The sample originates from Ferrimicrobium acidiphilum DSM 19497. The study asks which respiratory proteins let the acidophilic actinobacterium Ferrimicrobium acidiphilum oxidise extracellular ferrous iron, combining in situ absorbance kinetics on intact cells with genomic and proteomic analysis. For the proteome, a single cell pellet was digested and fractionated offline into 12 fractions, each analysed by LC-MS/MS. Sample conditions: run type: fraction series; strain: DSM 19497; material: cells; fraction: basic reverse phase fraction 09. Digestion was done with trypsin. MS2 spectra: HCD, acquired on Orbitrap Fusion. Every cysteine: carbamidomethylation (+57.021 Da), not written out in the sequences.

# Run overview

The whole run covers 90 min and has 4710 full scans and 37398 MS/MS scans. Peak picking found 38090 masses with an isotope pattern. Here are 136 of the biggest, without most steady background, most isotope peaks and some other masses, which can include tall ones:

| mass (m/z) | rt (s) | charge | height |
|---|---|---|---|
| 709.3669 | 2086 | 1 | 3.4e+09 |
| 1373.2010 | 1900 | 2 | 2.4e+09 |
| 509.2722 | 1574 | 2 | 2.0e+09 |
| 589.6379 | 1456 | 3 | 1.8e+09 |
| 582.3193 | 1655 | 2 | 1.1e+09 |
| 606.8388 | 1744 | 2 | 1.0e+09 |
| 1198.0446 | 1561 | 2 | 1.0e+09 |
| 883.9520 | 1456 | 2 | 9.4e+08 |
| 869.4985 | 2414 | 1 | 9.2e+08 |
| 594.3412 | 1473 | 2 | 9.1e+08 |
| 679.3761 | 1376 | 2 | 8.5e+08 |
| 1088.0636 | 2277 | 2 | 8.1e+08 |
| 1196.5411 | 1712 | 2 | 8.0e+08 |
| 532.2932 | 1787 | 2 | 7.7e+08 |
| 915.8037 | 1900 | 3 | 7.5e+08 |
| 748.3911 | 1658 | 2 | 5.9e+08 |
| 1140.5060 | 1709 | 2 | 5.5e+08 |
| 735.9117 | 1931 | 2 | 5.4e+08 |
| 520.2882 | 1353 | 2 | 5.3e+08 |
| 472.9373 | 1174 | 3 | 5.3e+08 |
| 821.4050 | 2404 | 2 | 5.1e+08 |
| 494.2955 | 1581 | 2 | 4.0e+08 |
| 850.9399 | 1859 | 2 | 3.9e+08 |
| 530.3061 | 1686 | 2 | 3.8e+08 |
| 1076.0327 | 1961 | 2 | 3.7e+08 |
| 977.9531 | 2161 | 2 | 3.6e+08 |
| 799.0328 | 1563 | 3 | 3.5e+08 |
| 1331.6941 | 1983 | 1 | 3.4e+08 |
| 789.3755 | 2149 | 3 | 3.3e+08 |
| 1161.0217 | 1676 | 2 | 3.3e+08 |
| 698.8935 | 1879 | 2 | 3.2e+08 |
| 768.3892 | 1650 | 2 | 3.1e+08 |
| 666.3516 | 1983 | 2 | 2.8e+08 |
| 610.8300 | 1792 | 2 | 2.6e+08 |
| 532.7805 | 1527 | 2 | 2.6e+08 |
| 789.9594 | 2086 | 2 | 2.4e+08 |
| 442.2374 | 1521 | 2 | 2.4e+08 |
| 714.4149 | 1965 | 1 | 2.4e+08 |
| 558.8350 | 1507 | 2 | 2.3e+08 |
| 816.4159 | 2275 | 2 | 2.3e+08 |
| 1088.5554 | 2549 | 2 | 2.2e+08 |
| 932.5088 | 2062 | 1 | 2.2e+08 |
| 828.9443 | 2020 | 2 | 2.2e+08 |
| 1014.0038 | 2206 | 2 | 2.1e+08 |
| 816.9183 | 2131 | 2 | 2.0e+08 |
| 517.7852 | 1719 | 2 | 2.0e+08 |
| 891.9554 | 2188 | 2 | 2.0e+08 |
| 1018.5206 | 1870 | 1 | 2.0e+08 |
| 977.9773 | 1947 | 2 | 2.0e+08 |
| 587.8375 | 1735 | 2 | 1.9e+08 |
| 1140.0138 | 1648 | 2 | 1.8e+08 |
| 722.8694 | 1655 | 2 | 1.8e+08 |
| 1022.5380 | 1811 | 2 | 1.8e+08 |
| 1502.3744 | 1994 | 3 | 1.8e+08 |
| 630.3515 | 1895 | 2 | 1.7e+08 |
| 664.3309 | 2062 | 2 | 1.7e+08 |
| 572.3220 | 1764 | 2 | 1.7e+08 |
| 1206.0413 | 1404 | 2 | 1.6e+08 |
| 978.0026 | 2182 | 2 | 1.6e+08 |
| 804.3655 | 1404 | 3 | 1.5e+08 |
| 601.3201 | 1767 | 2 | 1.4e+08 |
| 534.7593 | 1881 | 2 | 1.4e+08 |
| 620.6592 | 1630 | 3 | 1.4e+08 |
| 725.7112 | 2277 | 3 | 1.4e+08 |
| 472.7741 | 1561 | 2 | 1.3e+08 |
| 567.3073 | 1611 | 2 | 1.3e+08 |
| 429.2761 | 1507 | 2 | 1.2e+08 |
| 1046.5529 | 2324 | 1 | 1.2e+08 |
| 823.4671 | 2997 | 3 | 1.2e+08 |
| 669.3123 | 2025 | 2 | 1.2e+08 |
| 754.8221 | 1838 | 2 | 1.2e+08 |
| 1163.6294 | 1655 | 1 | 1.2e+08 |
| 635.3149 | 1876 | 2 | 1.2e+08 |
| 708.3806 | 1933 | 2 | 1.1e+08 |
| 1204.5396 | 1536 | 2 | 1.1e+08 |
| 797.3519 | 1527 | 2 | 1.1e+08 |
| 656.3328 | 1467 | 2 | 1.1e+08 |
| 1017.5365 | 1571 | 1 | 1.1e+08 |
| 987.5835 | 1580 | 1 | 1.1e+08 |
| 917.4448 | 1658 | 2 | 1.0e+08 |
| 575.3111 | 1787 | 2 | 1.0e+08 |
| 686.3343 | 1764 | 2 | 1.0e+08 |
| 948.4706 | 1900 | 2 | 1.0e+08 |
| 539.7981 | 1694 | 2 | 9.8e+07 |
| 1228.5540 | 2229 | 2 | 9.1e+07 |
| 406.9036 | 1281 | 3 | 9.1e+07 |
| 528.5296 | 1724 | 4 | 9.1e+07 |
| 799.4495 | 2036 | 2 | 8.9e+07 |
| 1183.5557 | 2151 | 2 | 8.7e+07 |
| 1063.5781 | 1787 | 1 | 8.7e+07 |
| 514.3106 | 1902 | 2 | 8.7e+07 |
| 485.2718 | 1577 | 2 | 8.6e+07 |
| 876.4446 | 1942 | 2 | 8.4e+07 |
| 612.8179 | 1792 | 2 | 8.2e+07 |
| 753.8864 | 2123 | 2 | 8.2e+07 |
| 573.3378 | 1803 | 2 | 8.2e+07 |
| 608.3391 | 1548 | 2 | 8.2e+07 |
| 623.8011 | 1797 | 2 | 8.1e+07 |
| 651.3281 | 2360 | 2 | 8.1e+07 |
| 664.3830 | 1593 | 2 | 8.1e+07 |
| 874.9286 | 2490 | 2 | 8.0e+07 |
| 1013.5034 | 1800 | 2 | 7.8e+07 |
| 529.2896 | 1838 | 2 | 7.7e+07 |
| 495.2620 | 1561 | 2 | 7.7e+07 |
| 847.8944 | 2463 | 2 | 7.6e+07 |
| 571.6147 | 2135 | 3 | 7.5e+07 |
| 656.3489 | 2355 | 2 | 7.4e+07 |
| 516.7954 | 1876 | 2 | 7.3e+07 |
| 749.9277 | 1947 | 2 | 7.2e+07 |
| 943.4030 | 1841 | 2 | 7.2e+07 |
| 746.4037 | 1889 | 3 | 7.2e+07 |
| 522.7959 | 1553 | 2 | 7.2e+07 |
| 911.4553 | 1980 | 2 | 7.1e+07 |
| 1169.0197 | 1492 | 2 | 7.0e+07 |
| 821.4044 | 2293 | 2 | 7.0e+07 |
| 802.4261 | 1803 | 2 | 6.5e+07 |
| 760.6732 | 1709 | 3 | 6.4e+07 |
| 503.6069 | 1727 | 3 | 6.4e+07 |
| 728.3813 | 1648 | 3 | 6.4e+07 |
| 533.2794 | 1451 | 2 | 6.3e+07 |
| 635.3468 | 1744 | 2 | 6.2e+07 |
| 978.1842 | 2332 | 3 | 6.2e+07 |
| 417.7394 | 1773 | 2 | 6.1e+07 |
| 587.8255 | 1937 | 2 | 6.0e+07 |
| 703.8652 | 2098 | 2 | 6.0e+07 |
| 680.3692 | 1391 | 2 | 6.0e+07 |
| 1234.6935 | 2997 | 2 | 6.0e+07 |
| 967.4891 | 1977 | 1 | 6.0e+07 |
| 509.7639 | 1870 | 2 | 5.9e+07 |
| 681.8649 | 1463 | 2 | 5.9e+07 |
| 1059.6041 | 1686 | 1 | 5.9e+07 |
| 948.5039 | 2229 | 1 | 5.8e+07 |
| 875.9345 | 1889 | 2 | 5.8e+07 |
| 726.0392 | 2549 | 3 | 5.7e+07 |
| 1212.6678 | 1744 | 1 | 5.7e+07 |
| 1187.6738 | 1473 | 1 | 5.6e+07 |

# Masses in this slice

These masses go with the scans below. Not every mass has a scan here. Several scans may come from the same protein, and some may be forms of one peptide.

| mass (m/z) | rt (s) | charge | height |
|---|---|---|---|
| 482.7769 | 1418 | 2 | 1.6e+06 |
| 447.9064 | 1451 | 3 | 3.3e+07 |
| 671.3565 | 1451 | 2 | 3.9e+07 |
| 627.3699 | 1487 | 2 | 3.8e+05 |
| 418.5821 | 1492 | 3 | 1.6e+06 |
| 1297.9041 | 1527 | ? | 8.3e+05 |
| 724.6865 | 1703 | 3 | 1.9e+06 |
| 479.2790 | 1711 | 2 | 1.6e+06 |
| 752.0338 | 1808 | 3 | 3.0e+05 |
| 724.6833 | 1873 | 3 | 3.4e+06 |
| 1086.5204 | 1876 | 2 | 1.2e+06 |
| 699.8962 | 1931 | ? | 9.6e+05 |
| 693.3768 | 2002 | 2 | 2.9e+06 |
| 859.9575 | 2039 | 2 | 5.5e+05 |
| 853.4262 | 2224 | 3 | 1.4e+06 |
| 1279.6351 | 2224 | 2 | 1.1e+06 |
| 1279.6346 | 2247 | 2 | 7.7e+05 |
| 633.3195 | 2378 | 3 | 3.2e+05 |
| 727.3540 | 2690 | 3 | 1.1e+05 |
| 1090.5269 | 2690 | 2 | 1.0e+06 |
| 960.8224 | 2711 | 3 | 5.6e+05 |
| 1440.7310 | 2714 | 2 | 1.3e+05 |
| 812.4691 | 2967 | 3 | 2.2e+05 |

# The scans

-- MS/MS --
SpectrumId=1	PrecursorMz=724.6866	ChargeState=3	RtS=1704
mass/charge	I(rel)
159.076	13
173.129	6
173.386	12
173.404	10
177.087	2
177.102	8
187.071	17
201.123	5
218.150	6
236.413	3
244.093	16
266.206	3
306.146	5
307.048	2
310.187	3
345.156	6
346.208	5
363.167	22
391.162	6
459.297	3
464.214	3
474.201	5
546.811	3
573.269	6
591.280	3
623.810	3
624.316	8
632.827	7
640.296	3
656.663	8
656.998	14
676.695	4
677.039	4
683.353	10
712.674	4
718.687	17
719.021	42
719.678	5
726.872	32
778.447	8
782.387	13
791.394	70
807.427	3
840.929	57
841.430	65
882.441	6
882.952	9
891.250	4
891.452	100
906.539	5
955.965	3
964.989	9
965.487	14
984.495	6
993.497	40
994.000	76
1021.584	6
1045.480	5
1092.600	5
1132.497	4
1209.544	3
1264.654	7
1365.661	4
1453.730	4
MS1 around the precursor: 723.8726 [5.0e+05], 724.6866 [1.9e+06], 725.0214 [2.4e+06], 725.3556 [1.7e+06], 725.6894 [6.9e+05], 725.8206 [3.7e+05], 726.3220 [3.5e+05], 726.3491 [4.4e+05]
Ranked matches:
* GEGFTVESTGDADKGYVLQAK, 99%
Protein: Uncharacterized protein (FEAC_18280, A0A0D8FTL5)
Interpreted peaks: 159.076 [a2]; 187.071 [b2]; 201.123 [y2-NH3]; 218.150 [y2]; 244.093 [b3]; 306.146 [GFT internal]; 346.208 [y3]; 363.167 [a4]; 391.162 [b4]; 459.297 [y4]; 464.214 [DKGY internal]; 474.201 [b5-H2O]; 546.811 [y10(2+)]; 573.269 [b6-H2O]; 591.280 [b6]; 624.316 [y12-NH3(2+)]; 632.827 [y12(2+)]; 683.353 [y13(2+)]; 718.687 [prec-H2O(3+)]; 719.021 [prec-NH3(3+)]; 726.872 [y14(2+)]; 778.447 [y7]; 782.387 [y15-H2O(2+)]; 791.394 [y15(2+)]; 840.929 [y16(2+)]; 841.430 [y16(2+) iso1]; 882.441 [y17-H2O(2+)]; 882.952 [y17-NH3(2+)]; 891.452 [y17(2+)]; 906.539 [y8]; 955.965 [y18-H2O(2+)]; 964.989 [y18(2+)]; 965.487 [y18(2+) iso1]; 984.495 [y19-H2O(2+)]; 993.497 [y19(2+)]; 994.000 [y19(2+) iso1]; 1021.584 [y9]; 1092.600 [y10]; 1264.654 [y12]

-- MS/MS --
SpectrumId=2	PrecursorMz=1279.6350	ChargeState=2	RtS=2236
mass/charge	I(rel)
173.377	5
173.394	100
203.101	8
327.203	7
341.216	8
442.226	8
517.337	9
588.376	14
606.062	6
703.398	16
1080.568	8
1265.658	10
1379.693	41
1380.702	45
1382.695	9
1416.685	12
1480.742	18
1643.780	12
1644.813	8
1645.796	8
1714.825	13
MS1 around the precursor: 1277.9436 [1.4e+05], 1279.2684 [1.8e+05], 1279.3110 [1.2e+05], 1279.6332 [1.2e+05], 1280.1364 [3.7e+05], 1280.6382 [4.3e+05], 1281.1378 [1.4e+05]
Ranked matches:
* NLLTSESVAYTNGQN[Deamidated]YVN[Deamidated]ATGLVK, 60%
* NLLTSESVAYTN[Deamidated]GQNYVN[Deamidated]ATGLVK, 15%
* NLLTSESVAYTNGQ[Deamidated]NYVN[Deamidated]ATGLVK, 15%
The site of the modification is ambiguous.
Protein: Type II secretion system protein G (epsG, A0A0D8FU61)
Interpreted peaks for the leading candidate: 341.216 [b3]; 517.337 [y5]; 588.376 [y6]; 703.398 [y7]; 1080.568 [y10]; 1265.658 [y12]; 1379.693 [y13]; 1380.702 [y13 iso1]; 1480.742 [y14]; 1643.780 [y15]; 1714.825 [y16]

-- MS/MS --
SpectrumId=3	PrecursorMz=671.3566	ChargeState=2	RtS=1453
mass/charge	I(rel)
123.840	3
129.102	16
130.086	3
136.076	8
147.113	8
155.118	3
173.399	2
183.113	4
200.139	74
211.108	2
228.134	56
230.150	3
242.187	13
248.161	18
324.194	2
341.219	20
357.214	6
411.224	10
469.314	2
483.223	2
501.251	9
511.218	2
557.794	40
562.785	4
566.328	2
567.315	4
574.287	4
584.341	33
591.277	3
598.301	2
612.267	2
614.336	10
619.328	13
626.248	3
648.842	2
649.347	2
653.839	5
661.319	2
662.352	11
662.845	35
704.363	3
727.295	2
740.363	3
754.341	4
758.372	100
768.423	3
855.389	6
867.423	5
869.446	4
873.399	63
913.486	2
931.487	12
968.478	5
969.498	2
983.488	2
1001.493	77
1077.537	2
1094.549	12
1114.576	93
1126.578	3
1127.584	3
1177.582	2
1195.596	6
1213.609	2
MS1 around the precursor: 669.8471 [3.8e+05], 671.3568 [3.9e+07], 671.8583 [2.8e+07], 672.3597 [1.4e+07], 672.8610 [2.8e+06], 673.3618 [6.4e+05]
Ranked matches:
* NILKDPSYYTK, 99%
Protein: Putative serine protease HtrA (htrA, A0A0D8FYJ5)
Interpreted peaks: 129.102 [y1-H2O]; 130.086 [y1-NH3]; 136.076 [imm Y]; 147.113 [y1]; 200.139 [a2]; 211.108 [b2-NH3]; 228.134 [b2]; 230.150 [y2-H2O]; 242.187 [LK internal]; 248.161 [y2]; 324.194 [b3-NH3]; 341.219 [b3]; 357.214 [LKD internal]; 411.224 [y3]; 469.314 [b4]; 501.251 [y8(2+)]; 511.218 [PSYY internal]; 557.794 [y9(2+)]; 566.328 [b5-H2O]; 567.315 [b5-NH3]; 574.287 [y4]; 584.341 [b5]; 598.301 [b10(2+)]; 612.267 [PSYYT internal]; 614.336 [y10(2+)]; 661.319 [y5]; 662.352 [prec-H2O(2+)]; 662.845 [prec-NH3(2+)]; 740.363 [y6-H2O]; 758.372 [y6]; 768.423 [b7]; 855.389 [y7-H2O]; 873.399 [y7]; 913.486 [b8-H2O]; 931.487 [b8]; 983.488 [y8-H2O]; 1001.493 [y8]; 1094.549 [b9]; 1114.576 [y9]; 1177.582 [b10-H2O]; 1195.596 [b10]

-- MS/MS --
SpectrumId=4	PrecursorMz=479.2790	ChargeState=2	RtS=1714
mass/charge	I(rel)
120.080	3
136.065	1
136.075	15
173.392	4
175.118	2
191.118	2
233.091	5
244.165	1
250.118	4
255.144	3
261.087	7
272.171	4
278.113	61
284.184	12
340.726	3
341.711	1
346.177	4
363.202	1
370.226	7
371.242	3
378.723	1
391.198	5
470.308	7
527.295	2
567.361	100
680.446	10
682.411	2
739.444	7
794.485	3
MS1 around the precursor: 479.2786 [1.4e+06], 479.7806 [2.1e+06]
Ranked matches:
* YNIPVVPR, 99%
Protein: Putative FAD-linked oxidoreductase (FEAC_02110, A0A0D8FY07)
Interpreted peaks: 136.075 [imm Y]; 175.118 [y1]; 250.118 [a2]; 255.144 [y2-NH3]; 261.087 [b2-NH3]; 272.171 [y2]; 278.113 [b2]; 284.184 [y5(2+)]; 340.726 [y6(2+)]; 363.202 [a3]; 371.242 [y3]; 391.198 [b3]; 470.308 [y4]; 567.361 [y5]; 680.446 [y6]; 794.485 [y7]

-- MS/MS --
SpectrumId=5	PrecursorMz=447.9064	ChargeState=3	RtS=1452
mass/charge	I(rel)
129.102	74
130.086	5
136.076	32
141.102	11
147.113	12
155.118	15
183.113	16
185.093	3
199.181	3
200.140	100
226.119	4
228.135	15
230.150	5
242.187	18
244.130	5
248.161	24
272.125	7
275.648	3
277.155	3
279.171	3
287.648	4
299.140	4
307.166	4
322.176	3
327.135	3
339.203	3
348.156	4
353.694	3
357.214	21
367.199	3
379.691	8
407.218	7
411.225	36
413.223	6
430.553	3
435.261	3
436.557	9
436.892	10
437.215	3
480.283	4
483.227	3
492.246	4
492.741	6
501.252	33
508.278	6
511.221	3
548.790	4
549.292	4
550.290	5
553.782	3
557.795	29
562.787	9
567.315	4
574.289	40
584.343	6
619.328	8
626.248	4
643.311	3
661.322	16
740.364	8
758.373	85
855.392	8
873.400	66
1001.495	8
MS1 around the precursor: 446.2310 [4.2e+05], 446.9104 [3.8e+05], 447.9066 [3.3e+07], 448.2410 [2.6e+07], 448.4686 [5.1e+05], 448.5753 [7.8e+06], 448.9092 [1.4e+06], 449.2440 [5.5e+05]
The same neutral mass as scan 3, at another charge and at about the same time. The peaks in common include scan 3's y3, y4, y5, y6, y7, y8, y8(2+) and y9(2+).
Ranked matches:
* NILKDPSYYTK, 99%
Protein: Putative serine protease HtrA (htrA, A0A0D8FYJ5)
Interpreted peaks: 129.102 [y1-H2O]; 130.086 [y1-NH3]; 136.076 [imm Y]; 147.113 [y1]; 185.093 [PS internal]; 200.140 [a2]; 228.135 [b2]; 230.150 [y2-H2O]; 242.187 [LK internal]; 244.130 [KD internal]; 248.161 [y2]; 287.648 [y4(2+)]; 299.140 [YY-CO internal]; 327.135 [YY internal]; 348.156 [PSY internal]; 357.214 [LKD internal]; 379.691 [y6(2+)]; 411.225 [y3]; 492.246 [y8-H2O(2+)]; 492.741 [y8-NH3(2+)]; 501.252 [y8(2+)]; 511.221 [PSYY internal]; 548.790 [y9-H2O(2+)]; 549.292 [y9-H2O(2+) iso1]; 557.795 [y9(2+)]; 567.315 [b5-NH3]; 574.289 [y4]; 584.343 [b5]; 643.311 [y5-H2O]; 661.322 [y5]; 740.364 [y6-H2O]; 758.373 [y6]; 855.392 [y7-H2O]; 873.400 [y7]; 1001.495 [y8]

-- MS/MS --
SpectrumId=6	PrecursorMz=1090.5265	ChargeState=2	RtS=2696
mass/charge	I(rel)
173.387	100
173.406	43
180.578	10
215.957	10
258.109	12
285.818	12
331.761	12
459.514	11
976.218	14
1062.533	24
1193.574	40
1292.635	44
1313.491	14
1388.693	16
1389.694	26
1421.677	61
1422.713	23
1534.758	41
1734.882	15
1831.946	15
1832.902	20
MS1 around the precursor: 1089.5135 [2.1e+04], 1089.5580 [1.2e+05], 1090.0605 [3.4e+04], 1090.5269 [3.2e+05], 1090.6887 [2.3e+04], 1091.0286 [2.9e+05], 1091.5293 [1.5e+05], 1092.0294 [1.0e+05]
Ranked matches:
* SCTPSLLEVMDDTTLAAVEK, 90%
Protein: Putative FAD-linked oxidoreductase (FEAC_02110, A0A0D8FY07)
Interpreted peaks: 1062.533 [y10]; 1193.574 [y11]; 1292.635 [y12]; 1421.677 [y13]; 1534.758 [y14]; 1734.882 [y16]; 1831.946 [y17]

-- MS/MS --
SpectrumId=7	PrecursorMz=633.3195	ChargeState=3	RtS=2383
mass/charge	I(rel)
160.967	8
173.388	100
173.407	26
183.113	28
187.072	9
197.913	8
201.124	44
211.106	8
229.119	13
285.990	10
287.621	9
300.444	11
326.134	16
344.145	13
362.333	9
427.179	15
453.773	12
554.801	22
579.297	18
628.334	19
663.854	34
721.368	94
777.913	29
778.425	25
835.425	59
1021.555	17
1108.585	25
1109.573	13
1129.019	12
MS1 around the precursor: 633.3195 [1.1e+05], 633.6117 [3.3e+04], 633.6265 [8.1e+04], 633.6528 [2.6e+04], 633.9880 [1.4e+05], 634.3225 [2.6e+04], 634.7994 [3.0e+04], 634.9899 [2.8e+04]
Ranked matches:
* Q[Deamidated]VDLDAFSN[Deamidated]KIEEFLK, 99%
Protein: Uncharacterized protein (FEAC_18280, A0A0D8FTL5)
Interpreted peaks: 187.072 [DA internal]; 201.124 [a2]; 211.106 [b2-H2O]; 229.119 [b2]; 326.134 [b3-H2O]; 344.145 [b3]; 453.773 [y7(2+)]; 554.801 [y9(2+)]; 628.334 [y10(2+)]; 663.854 [y11(2+)]; 721.368 [y12(2+)]; 777.913 [y13(2+)]; 778.425 [y6]; 835.425 [y14(2+)]; 1021.555 [y8]; 1108.585 [y9]

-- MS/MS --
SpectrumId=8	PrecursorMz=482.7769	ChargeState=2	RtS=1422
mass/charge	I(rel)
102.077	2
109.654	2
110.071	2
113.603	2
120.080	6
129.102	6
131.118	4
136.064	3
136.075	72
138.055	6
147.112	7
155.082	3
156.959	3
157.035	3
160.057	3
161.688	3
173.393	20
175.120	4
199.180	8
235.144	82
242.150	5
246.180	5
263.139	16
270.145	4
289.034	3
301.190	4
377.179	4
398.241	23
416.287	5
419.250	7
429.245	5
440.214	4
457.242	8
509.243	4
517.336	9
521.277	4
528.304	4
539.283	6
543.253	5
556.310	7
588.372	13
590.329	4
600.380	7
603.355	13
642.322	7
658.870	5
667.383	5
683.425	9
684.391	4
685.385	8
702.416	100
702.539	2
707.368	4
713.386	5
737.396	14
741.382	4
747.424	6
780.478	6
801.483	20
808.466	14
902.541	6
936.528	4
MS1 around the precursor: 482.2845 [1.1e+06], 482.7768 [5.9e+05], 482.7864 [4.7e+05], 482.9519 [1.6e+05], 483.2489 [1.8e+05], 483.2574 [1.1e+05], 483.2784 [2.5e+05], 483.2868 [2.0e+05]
Ranked matches:
* YVNATGLVK, 99%
Protein: Type II secretion system protein G (epsG, A0A0D8FU61)
Interpreted peaks: 129.102 [y1-H2O]; 136.075 [imm Y]; 147.112 [y1]; 235.144 [a2]; 246.180 [y2]; 263.139 [b2]; 377.179 [b3]; 416.287 [y4]; 517.336 [y5]; 588.372 [y6]; 685.385 [y7-NH3]; 702.416 [y7]; 801.483 [y8]

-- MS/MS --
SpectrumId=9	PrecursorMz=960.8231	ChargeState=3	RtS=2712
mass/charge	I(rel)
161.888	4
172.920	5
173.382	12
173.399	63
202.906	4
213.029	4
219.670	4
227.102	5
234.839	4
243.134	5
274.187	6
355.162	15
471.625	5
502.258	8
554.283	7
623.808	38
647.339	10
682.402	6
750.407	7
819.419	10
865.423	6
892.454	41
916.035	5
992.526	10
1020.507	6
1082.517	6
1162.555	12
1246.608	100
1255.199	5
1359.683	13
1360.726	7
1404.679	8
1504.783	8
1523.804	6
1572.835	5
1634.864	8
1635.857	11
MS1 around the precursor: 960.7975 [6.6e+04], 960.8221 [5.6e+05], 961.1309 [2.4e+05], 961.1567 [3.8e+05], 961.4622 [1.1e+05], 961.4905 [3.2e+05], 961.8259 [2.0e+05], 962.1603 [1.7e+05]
Ranked matches:
* IEPVDPIDIDLDSVIPEQPTAAYDVR, 90%
Protein: Putative propionyl-CoA carboxylase beta chain 5 (accD51, A0A0D8FYL5)
Interpreted peaks: 227.102 [EP internal]; 243.134 [b2]; 274.187 [y2]; 355.162 [PEQ internal]; 554.283 [b5]; 623.808 [y11(2+)]; 892.454 [y8]; 992.526 [b9]; 1020.507 [y9]; 1246.608 [y11]; 1359.683 [y12]; 1404.679 [b13-H2O]; 1634.864 [b15]; 1635.857 [b15 iso1]

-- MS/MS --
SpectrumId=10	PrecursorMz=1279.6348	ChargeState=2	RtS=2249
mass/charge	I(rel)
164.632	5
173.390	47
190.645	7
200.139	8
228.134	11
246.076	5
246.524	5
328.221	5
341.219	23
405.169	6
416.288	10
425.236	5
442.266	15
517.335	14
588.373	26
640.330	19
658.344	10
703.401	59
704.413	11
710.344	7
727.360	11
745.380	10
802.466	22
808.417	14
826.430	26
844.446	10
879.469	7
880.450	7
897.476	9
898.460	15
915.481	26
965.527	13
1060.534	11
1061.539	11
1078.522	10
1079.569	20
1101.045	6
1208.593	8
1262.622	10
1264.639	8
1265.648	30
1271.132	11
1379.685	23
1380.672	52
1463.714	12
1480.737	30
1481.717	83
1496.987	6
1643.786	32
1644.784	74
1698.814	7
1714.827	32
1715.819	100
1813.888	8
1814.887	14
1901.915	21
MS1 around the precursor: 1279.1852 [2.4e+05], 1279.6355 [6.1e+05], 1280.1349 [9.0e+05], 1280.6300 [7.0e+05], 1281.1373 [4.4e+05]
Compared with scan 8, this peptide measures about 1593.72 Da heavier. Shared peaks include that scan's y4, y5 and y6.
Ranked matches:
* NLLTSESVAYTNGQ[Deamidated]NYVN[Deamidated]ATGLVK, 60%
* NLLTSESVAYTN[Deamidated]GQNYVN[Deamidated]ATGLVK, 30%
The site of the modification is ambiguous.
Protein: Type II secretion system protein G (epsG, A0A0D8FU61)
Interpreted peaks for the leading candidate: 200.139 [a2]; 228.134 [b2]; 328.221 [LLT internal]; 341.219 [b3]; 416.288 [y4]; 425.236 [b4-NH3]; 442.266 [b4]; 517.335 [y5]; 588.373 [y6]; 640.330 [b6-H2O]; 658.344 [b6]; 703.401 [y7]; 727.360 [b7-H2O]; 745.380 [b7]; 802.466 [y8]; 826.430 [b8-H2O]; 844.446 [b8]; 897.476 [b9-H2O]; 898.460 [b9-NH3]; 915.481 [b9]; 965.527 [y9]; 1060.534 [b10-H2O]; 1061.539 [b10-H2O iso1]; 1078.522 [b10]; 1079.569 [y10]; 1208.593 [y11]; 1265.648 [y12]; 1271.132 [prec-NH3(2+)]; 1379.685 [y13]; 1463.714 [y14-NH3]; 1480.737 [y14]; 1643.786 [y15]; 1714.827 [y16]; 1813.888 [y17]; 1814.887 [y17 iso1]

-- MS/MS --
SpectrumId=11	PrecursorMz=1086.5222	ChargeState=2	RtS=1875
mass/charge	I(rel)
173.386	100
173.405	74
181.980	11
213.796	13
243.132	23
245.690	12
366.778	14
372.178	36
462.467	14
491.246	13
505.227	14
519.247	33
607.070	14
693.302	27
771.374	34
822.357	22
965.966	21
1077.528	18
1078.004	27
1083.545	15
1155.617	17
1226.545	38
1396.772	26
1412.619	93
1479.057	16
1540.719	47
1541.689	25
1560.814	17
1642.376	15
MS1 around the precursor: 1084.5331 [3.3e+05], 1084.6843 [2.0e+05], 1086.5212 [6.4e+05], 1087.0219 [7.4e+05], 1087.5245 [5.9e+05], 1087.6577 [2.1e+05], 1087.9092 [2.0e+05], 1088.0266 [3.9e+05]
Ranked matches:
* IEEFLKGEGFTVESTGDADK, 90%
Protein: Uncharacterized protein (FEAC_18280, A0A0D8FTL5)
Interpreted peaks: 243.132 [b2]; 372.178 [b3]; 505.227 [y5]; 519.247 [b4]; 693.302 [y7]; 822.357 [y8]; 1077.528 [prec-H2O(2+)]; 1078.004 [prec-NH3(2+)]; 1226.545 [y12]; 1412.619 [y14]; 1540.719 [y15]

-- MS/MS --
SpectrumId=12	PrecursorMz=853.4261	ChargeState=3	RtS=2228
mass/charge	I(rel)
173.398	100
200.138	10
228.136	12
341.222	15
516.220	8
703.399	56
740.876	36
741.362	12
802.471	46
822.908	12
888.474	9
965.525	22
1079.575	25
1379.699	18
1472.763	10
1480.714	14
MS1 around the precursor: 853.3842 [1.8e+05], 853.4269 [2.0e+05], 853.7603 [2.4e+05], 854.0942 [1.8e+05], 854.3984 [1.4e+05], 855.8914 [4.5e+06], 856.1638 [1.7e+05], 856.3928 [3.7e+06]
Ranked matches:
* NLLTSESVAYTN[Deamidated]GQNYVN[Deamidated]ATGLVK, 80%
* NLLTSESVAYTNGQ[Deamidated]NYVN[Deamidated]ATGLVK, 5%
The site of the modification is ambiguous.
Protein: Type II secretion system protein G (epsG, A0A0D8FU61)
Interpreted peaks for the leading candidate: 200.138 [a2]; 228.136 [b2]; 341.222 [b3]; 703.399 [y7]; 740.876 [y14(2+)]; 802.471 [y8]; 965.525 [y9]; 1079.575 [y10]; 1379.699 [y13]; 1480.714 [y14]

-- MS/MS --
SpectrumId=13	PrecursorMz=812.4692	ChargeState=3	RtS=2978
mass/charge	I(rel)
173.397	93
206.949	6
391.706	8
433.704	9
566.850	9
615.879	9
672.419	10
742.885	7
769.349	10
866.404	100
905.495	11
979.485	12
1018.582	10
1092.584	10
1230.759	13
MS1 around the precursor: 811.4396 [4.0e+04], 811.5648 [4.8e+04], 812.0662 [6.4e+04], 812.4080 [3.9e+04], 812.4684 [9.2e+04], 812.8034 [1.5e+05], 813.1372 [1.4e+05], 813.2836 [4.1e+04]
Ranked matches:
* LLVPPGVSVPSLALLIPSAGSYER, 60%
Protein: Formate hydrogenlyase subunit 5 (hycE, A0A0D8FQX4), if the peptide is right
Interpreted peaks: 433.704 [y8(2+)]; 769.349 [y7]; 866.404 [y8]; 979.485 [y9]; 1092.584 [y10]; 1230.759 [b13]

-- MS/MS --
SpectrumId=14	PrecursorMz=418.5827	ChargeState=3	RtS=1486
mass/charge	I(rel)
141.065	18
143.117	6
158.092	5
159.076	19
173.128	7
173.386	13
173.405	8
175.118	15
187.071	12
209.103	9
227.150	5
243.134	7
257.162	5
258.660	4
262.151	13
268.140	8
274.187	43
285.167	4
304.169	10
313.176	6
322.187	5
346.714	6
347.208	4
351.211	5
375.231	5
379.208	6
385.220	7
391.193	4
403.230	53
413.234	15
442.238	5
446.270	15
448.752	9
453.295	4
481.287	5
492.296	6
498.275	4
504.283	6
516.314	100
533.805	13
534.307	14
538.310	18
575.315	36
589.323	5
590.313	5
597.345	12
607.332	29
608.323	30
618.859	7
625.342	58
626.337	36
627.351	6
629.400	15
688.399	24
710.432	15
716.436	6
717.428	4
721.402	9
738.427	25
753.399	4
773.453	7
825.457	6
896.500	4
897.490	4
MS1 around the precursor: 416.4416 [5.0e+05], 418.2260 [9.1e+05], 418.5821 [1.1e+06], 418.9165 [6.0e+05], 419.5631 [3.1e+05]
Ranked matches:
* QRPVGSILEVR, 99%
Protein: 1,2-phenylacetyl-CoA epoxidase, subunit E (paaE, A0A0D8FXB6)
Interpreted peaks: 158.092 [y1-NH3]; 175.118 [y1]; 243.134 [LE internal]; 257.162 [y2-NH3]; 258.660 [y4(2+)]; 268.140 [b2-NH3]; 274.187 [y2]; 285.167 [b2]; 304.169 [b6-H2O(2+)]; 313.176 [b6(2+)]; 385.220 [y3-H2O]; 403.230 [y3]; 453.295 [a4]; 481.287 [b4]; 516.314 [y4]; 538.310 [b5]; 597.345 [a6]; 607.332 [b6-H2O]; 625.342 [b6]; 629.400 [y5]; 710.432 [a7]; 716.436 [y6]; 721.402 [b7-NH3]; 738.427 [b7]; 773.453 [y7]

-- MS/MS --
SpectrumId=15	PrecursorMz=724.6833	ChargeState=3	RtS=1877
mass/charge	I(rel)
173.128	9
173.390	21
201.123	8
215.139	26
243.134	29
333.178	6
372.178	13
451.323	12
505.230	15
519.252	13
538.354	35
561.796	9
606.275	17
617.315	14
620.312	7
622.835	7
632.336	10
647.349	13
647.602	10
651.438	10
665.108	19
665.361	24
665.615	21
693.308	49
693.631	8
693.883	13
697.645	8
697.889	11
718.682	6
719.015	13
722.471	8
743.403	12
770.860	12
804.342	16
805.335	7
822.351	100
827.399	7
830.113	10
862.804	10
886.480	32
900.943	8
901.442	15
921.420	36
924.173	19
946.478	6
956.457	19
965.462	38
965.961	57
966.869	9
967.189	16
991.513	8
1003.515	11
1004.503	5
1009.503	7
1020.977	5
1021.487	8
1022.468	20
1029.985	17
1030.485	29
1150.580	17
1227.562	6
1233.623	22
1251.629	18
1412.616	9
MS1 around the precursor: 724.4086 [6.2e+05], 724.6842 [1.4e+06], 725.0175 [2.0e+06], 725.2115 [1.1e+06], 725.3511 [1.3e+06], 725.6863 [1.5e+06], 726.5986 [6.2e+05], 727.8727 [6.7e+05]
Same neutral mass as scan 11, at another charge and at about the same time. Recurring here: scan 11's b2, b3, b4, y5, y7, y8 and y14.
Ranked matches:
* IEEFLKGEGFTVESTGDADK, 99%
Protein: Uncharacterized protein (FEAC_18280, A0A0D8FTL5)
Interpreted peaks: 173.128 [TV-CO internal]; 201.123 [TV internal]; 215.139 [a2]; 243.134 [b2]; 333.178 [y3]; 372.178 [b3]; 505.230 [y5]; 519.252 [b4]; 606.275 [y6]; 617.315 [b11-H2O(2+)]; 632.336 [b5]; 693.308 [y7]; 718.682 [prec-H2O(3+)]; 719.015 [prec-NH3(3+)]; 743.403 [b6-NH3]; 770.860 [y15(2+)]; 804.342 [y8-H2O]; 822.351 [y8]; 827.399 [y16(2+)]; 900.943 [y17(2+)]; 901.442 [y17(2+) iso1]; 921.420 [y9]; 956.457 [y18-H2O(2+)]; 965.462 [y18(2+)]; 965.961 [y18(2+) iso1]; 1003.515 [b9]; 1020.977 [y19-H2O(2+)]; 1021.487 [y19-H2O(2+) iso1]; 1022.468 [y10]; 1029.985 [y19(2+)]; 1030.485 [y19(2+) iso1]; 1150.580 [b10]; 1233.623 [b11-H2O]; 1251.629 [b11]; 1412.616 [y14]

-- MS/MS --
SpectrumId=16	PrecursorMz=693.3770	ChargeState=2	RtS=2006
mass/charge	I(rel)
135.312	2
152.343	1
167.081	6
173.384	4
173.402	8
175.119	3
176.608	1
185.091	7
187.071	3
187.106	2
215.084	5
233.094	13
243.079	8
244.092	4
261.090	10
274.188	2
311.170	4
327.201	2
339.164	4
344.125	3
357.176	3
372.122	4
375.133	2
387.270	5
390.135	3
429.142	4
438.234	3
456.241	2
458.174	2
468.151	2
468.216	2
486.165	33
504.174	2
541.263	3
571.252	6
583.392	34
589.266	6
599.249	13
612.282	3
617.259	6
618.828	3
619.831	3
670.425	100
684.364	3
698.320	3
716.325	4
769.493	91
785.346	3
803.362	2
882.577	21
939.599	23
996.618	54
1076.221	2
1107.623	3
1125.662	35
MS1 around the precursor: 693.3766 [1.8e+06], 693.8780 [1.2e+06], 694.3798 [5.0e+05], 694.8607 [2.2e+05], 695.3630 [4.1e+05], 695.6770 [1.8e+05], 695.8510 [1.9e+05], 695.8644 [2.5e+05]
Ranked matches:
* EMEGGLVSPVLVR, 99%
Protein: 1,2-phenylacetyl-CoA epoxidase, subunit E (paaE, A0A0D8FXB6)
Interpreted peaks: 167.081 [SP-H2O internal]; 175.119 [y1]; 185.091 [SP internal]; 187.071 [EG internal]; 187.106 [VS internal]; 233.094 [a2]; 243.079 [b2-H2O]; 244.092 [EGG internal]; 261.090 [b2]; 274.188 [y2]; 327.201 [y6-NH3(2+)]; 357.176 [EGGL internal]; 372.122 [b3-H2O]; 375.133 [MEGG internal]; 387.270 [y3]; 390.135 [b3]; 429.142 [b4-H2O]; 486.165 [b5-H2O]; 504.174 [b5]; 583.392 [y5]; 589.266 [a6]; 599.249 [b6-H2O]; 617.259 [b6]; 670.425 [y6]; 684.364 [prec-H2O(2+)]; 698.320 [b7-H2O]; 716.325 [b7]; 769.493 [y7]; 785.346 [b8-H2O]; 803.362 [b8]; 882.577 [y8]; 939.599 [y9]; 996.618 [y10]; 1125.662 [y11]

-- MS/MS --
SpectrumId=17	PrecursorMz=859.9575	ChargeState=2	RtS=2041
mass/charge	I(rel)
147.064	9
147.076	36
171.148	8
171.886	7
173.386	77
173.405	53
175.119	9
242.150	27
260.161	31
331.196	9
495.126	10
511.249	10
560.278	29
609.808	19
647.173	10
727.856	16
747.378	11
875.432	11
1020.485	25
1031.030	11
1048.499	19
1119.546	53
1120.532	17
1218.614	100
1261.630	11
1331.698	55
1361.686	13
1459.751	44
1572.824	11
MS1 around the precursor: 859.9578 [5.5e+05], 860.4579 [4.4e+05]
Ranked matches:
* VVGTDPNHDIAVLQIQ, 90%
Protein: Putative serine protease HtrA (htrA, A0A0D8FYJ5)
Interpreted peaks: 147.076 [y1]; 171.148 [a2]; 242.150 [y2-H2O]; 260.161 [y2]; 560.278 [b11(2+)]; 609.808 [b12(2+)]; 1048.499 [b10]; 1119.546 [b11]; 1218.614 [b12]; 1331.698 [b13]; 1459.751 [b14]; 1572.824 [b15]

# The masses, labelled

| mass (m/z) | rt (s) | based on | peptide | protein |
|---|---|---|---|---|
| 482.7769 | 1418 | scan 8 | YVNATGLVK | epsG |
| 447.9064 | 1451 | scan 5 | NILKDPSYYTK | htrA |
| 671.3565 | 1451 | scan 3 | NILKDPSYYTK | htrA |
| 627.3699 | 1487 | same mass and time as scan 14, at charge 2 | QRPVGSILEVR | paaE |
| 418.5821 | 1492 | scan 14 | QRPVGSILEVR | paaE |
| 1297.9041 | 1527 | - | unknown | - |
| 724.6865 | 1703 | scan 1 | GEGFTVESTGDADKGYVLQAK | Uncharacterized protein (A0A0D8FTL5) |
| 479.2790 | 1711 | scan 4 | YNIPVVPR | Putative FAD-linked oxidoreductase (A0A0D8FY07) |
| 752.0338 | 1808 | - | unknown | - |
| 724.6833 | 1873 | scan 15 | IEEFLKGEGFTVESTGDADK | Uncharacterized protein (A0A0D8FTL5) |
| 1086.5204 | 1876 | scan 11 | IEEFLKGEGFTVESTGDADK | Uncharacterized protein (A0A0D8FTL5) |
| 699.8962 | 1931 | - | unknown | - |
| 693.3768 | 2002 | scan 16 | EMEGGLVSPVLVR | paaE |
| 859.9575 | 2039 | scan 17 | VVGTDPNHDIAVLQIQ | htrA |
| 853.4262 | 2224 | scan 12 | NLLTSESVAYTN[Deamidated]GQNYVN[Deamidated]ATGLVK (site uncertain) | epsG |
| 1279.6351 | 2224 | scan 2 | NLLTSESVAYTNGQN[Deamidated]YVN[Deamidated]ATGLVK (site uncertain) | epsG |
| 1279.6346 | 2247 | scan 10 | NLLTSESVAYTNGQ[Deamidated]NYVN[Deamidated]ATGLVK (site uncertain) | epsG |
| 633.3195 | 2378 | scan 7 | Q[Deamidated]VDLDAFSN[Deamidated]KIEEFLK | Uncharacterized protein (A0A0D8FTL5) |
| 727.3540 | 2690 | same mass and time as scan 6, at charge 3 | SCTPSLLEVMDDTTLAAVEK | Putative FAD-linked oxidoreductase (A0A0D8FY07) |
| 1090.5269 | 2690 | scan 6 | SCTPSLLEVMDDTTLAAVEK | Putative FAD-linked oxidoreductase (A0A0D8FY07) |
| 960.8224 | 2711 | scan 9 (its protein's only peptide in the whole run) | IEPVDPIDIDLDSVIPEQPTAAYDVR | accD51 (rests on one peptide) |
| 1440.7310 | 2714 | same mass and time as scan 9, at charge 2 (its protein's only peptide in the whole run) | IEPVDPIDIDLDSVIPEQPTAAYDVR | accD51 (rests on one peptide) |
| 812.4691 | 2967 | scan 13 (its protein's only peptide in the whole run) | LLVPPGVSVPSLALLIPSAGSYER (uncertain) | hycE, if the peptide is right (rests on one peptide) |

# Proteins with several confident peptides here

- Scans 1, 7, 11 and 15: 3 peptides of Uncharacterized protein (FEAC_18280, A0A0D8FTL5). These scans cover residues 13-49 of its 128 residues.
- Scans 2, 8, 10 and 12: 2 peptides of Type II secretion system protein G (epsG, A0A0D8FU61). These scans cover residues 57-80 of its 178 residues.
- Scans 3, 5 and 17: 2 peptides of Putative serine protease HtrA (htrA, A0A0D8FYJ5). These scans cover residues 272-287 and 407-417 of its 530 residues.
- Scans 4 and 6: 2 peptides of Putative FAD-linked oxidoreductase (FEAC_02110, A0A0D8FY07). These scans cover residues 79-86 and 260-279 of its 474 residues.
- Scans 14 and 16: 2 peptides of 1,2-phenylacetyl-CoA epoxidase, subunit E (paaE, A0A0D8FXB6). These scans cover residues 91-114 of its 256 residues.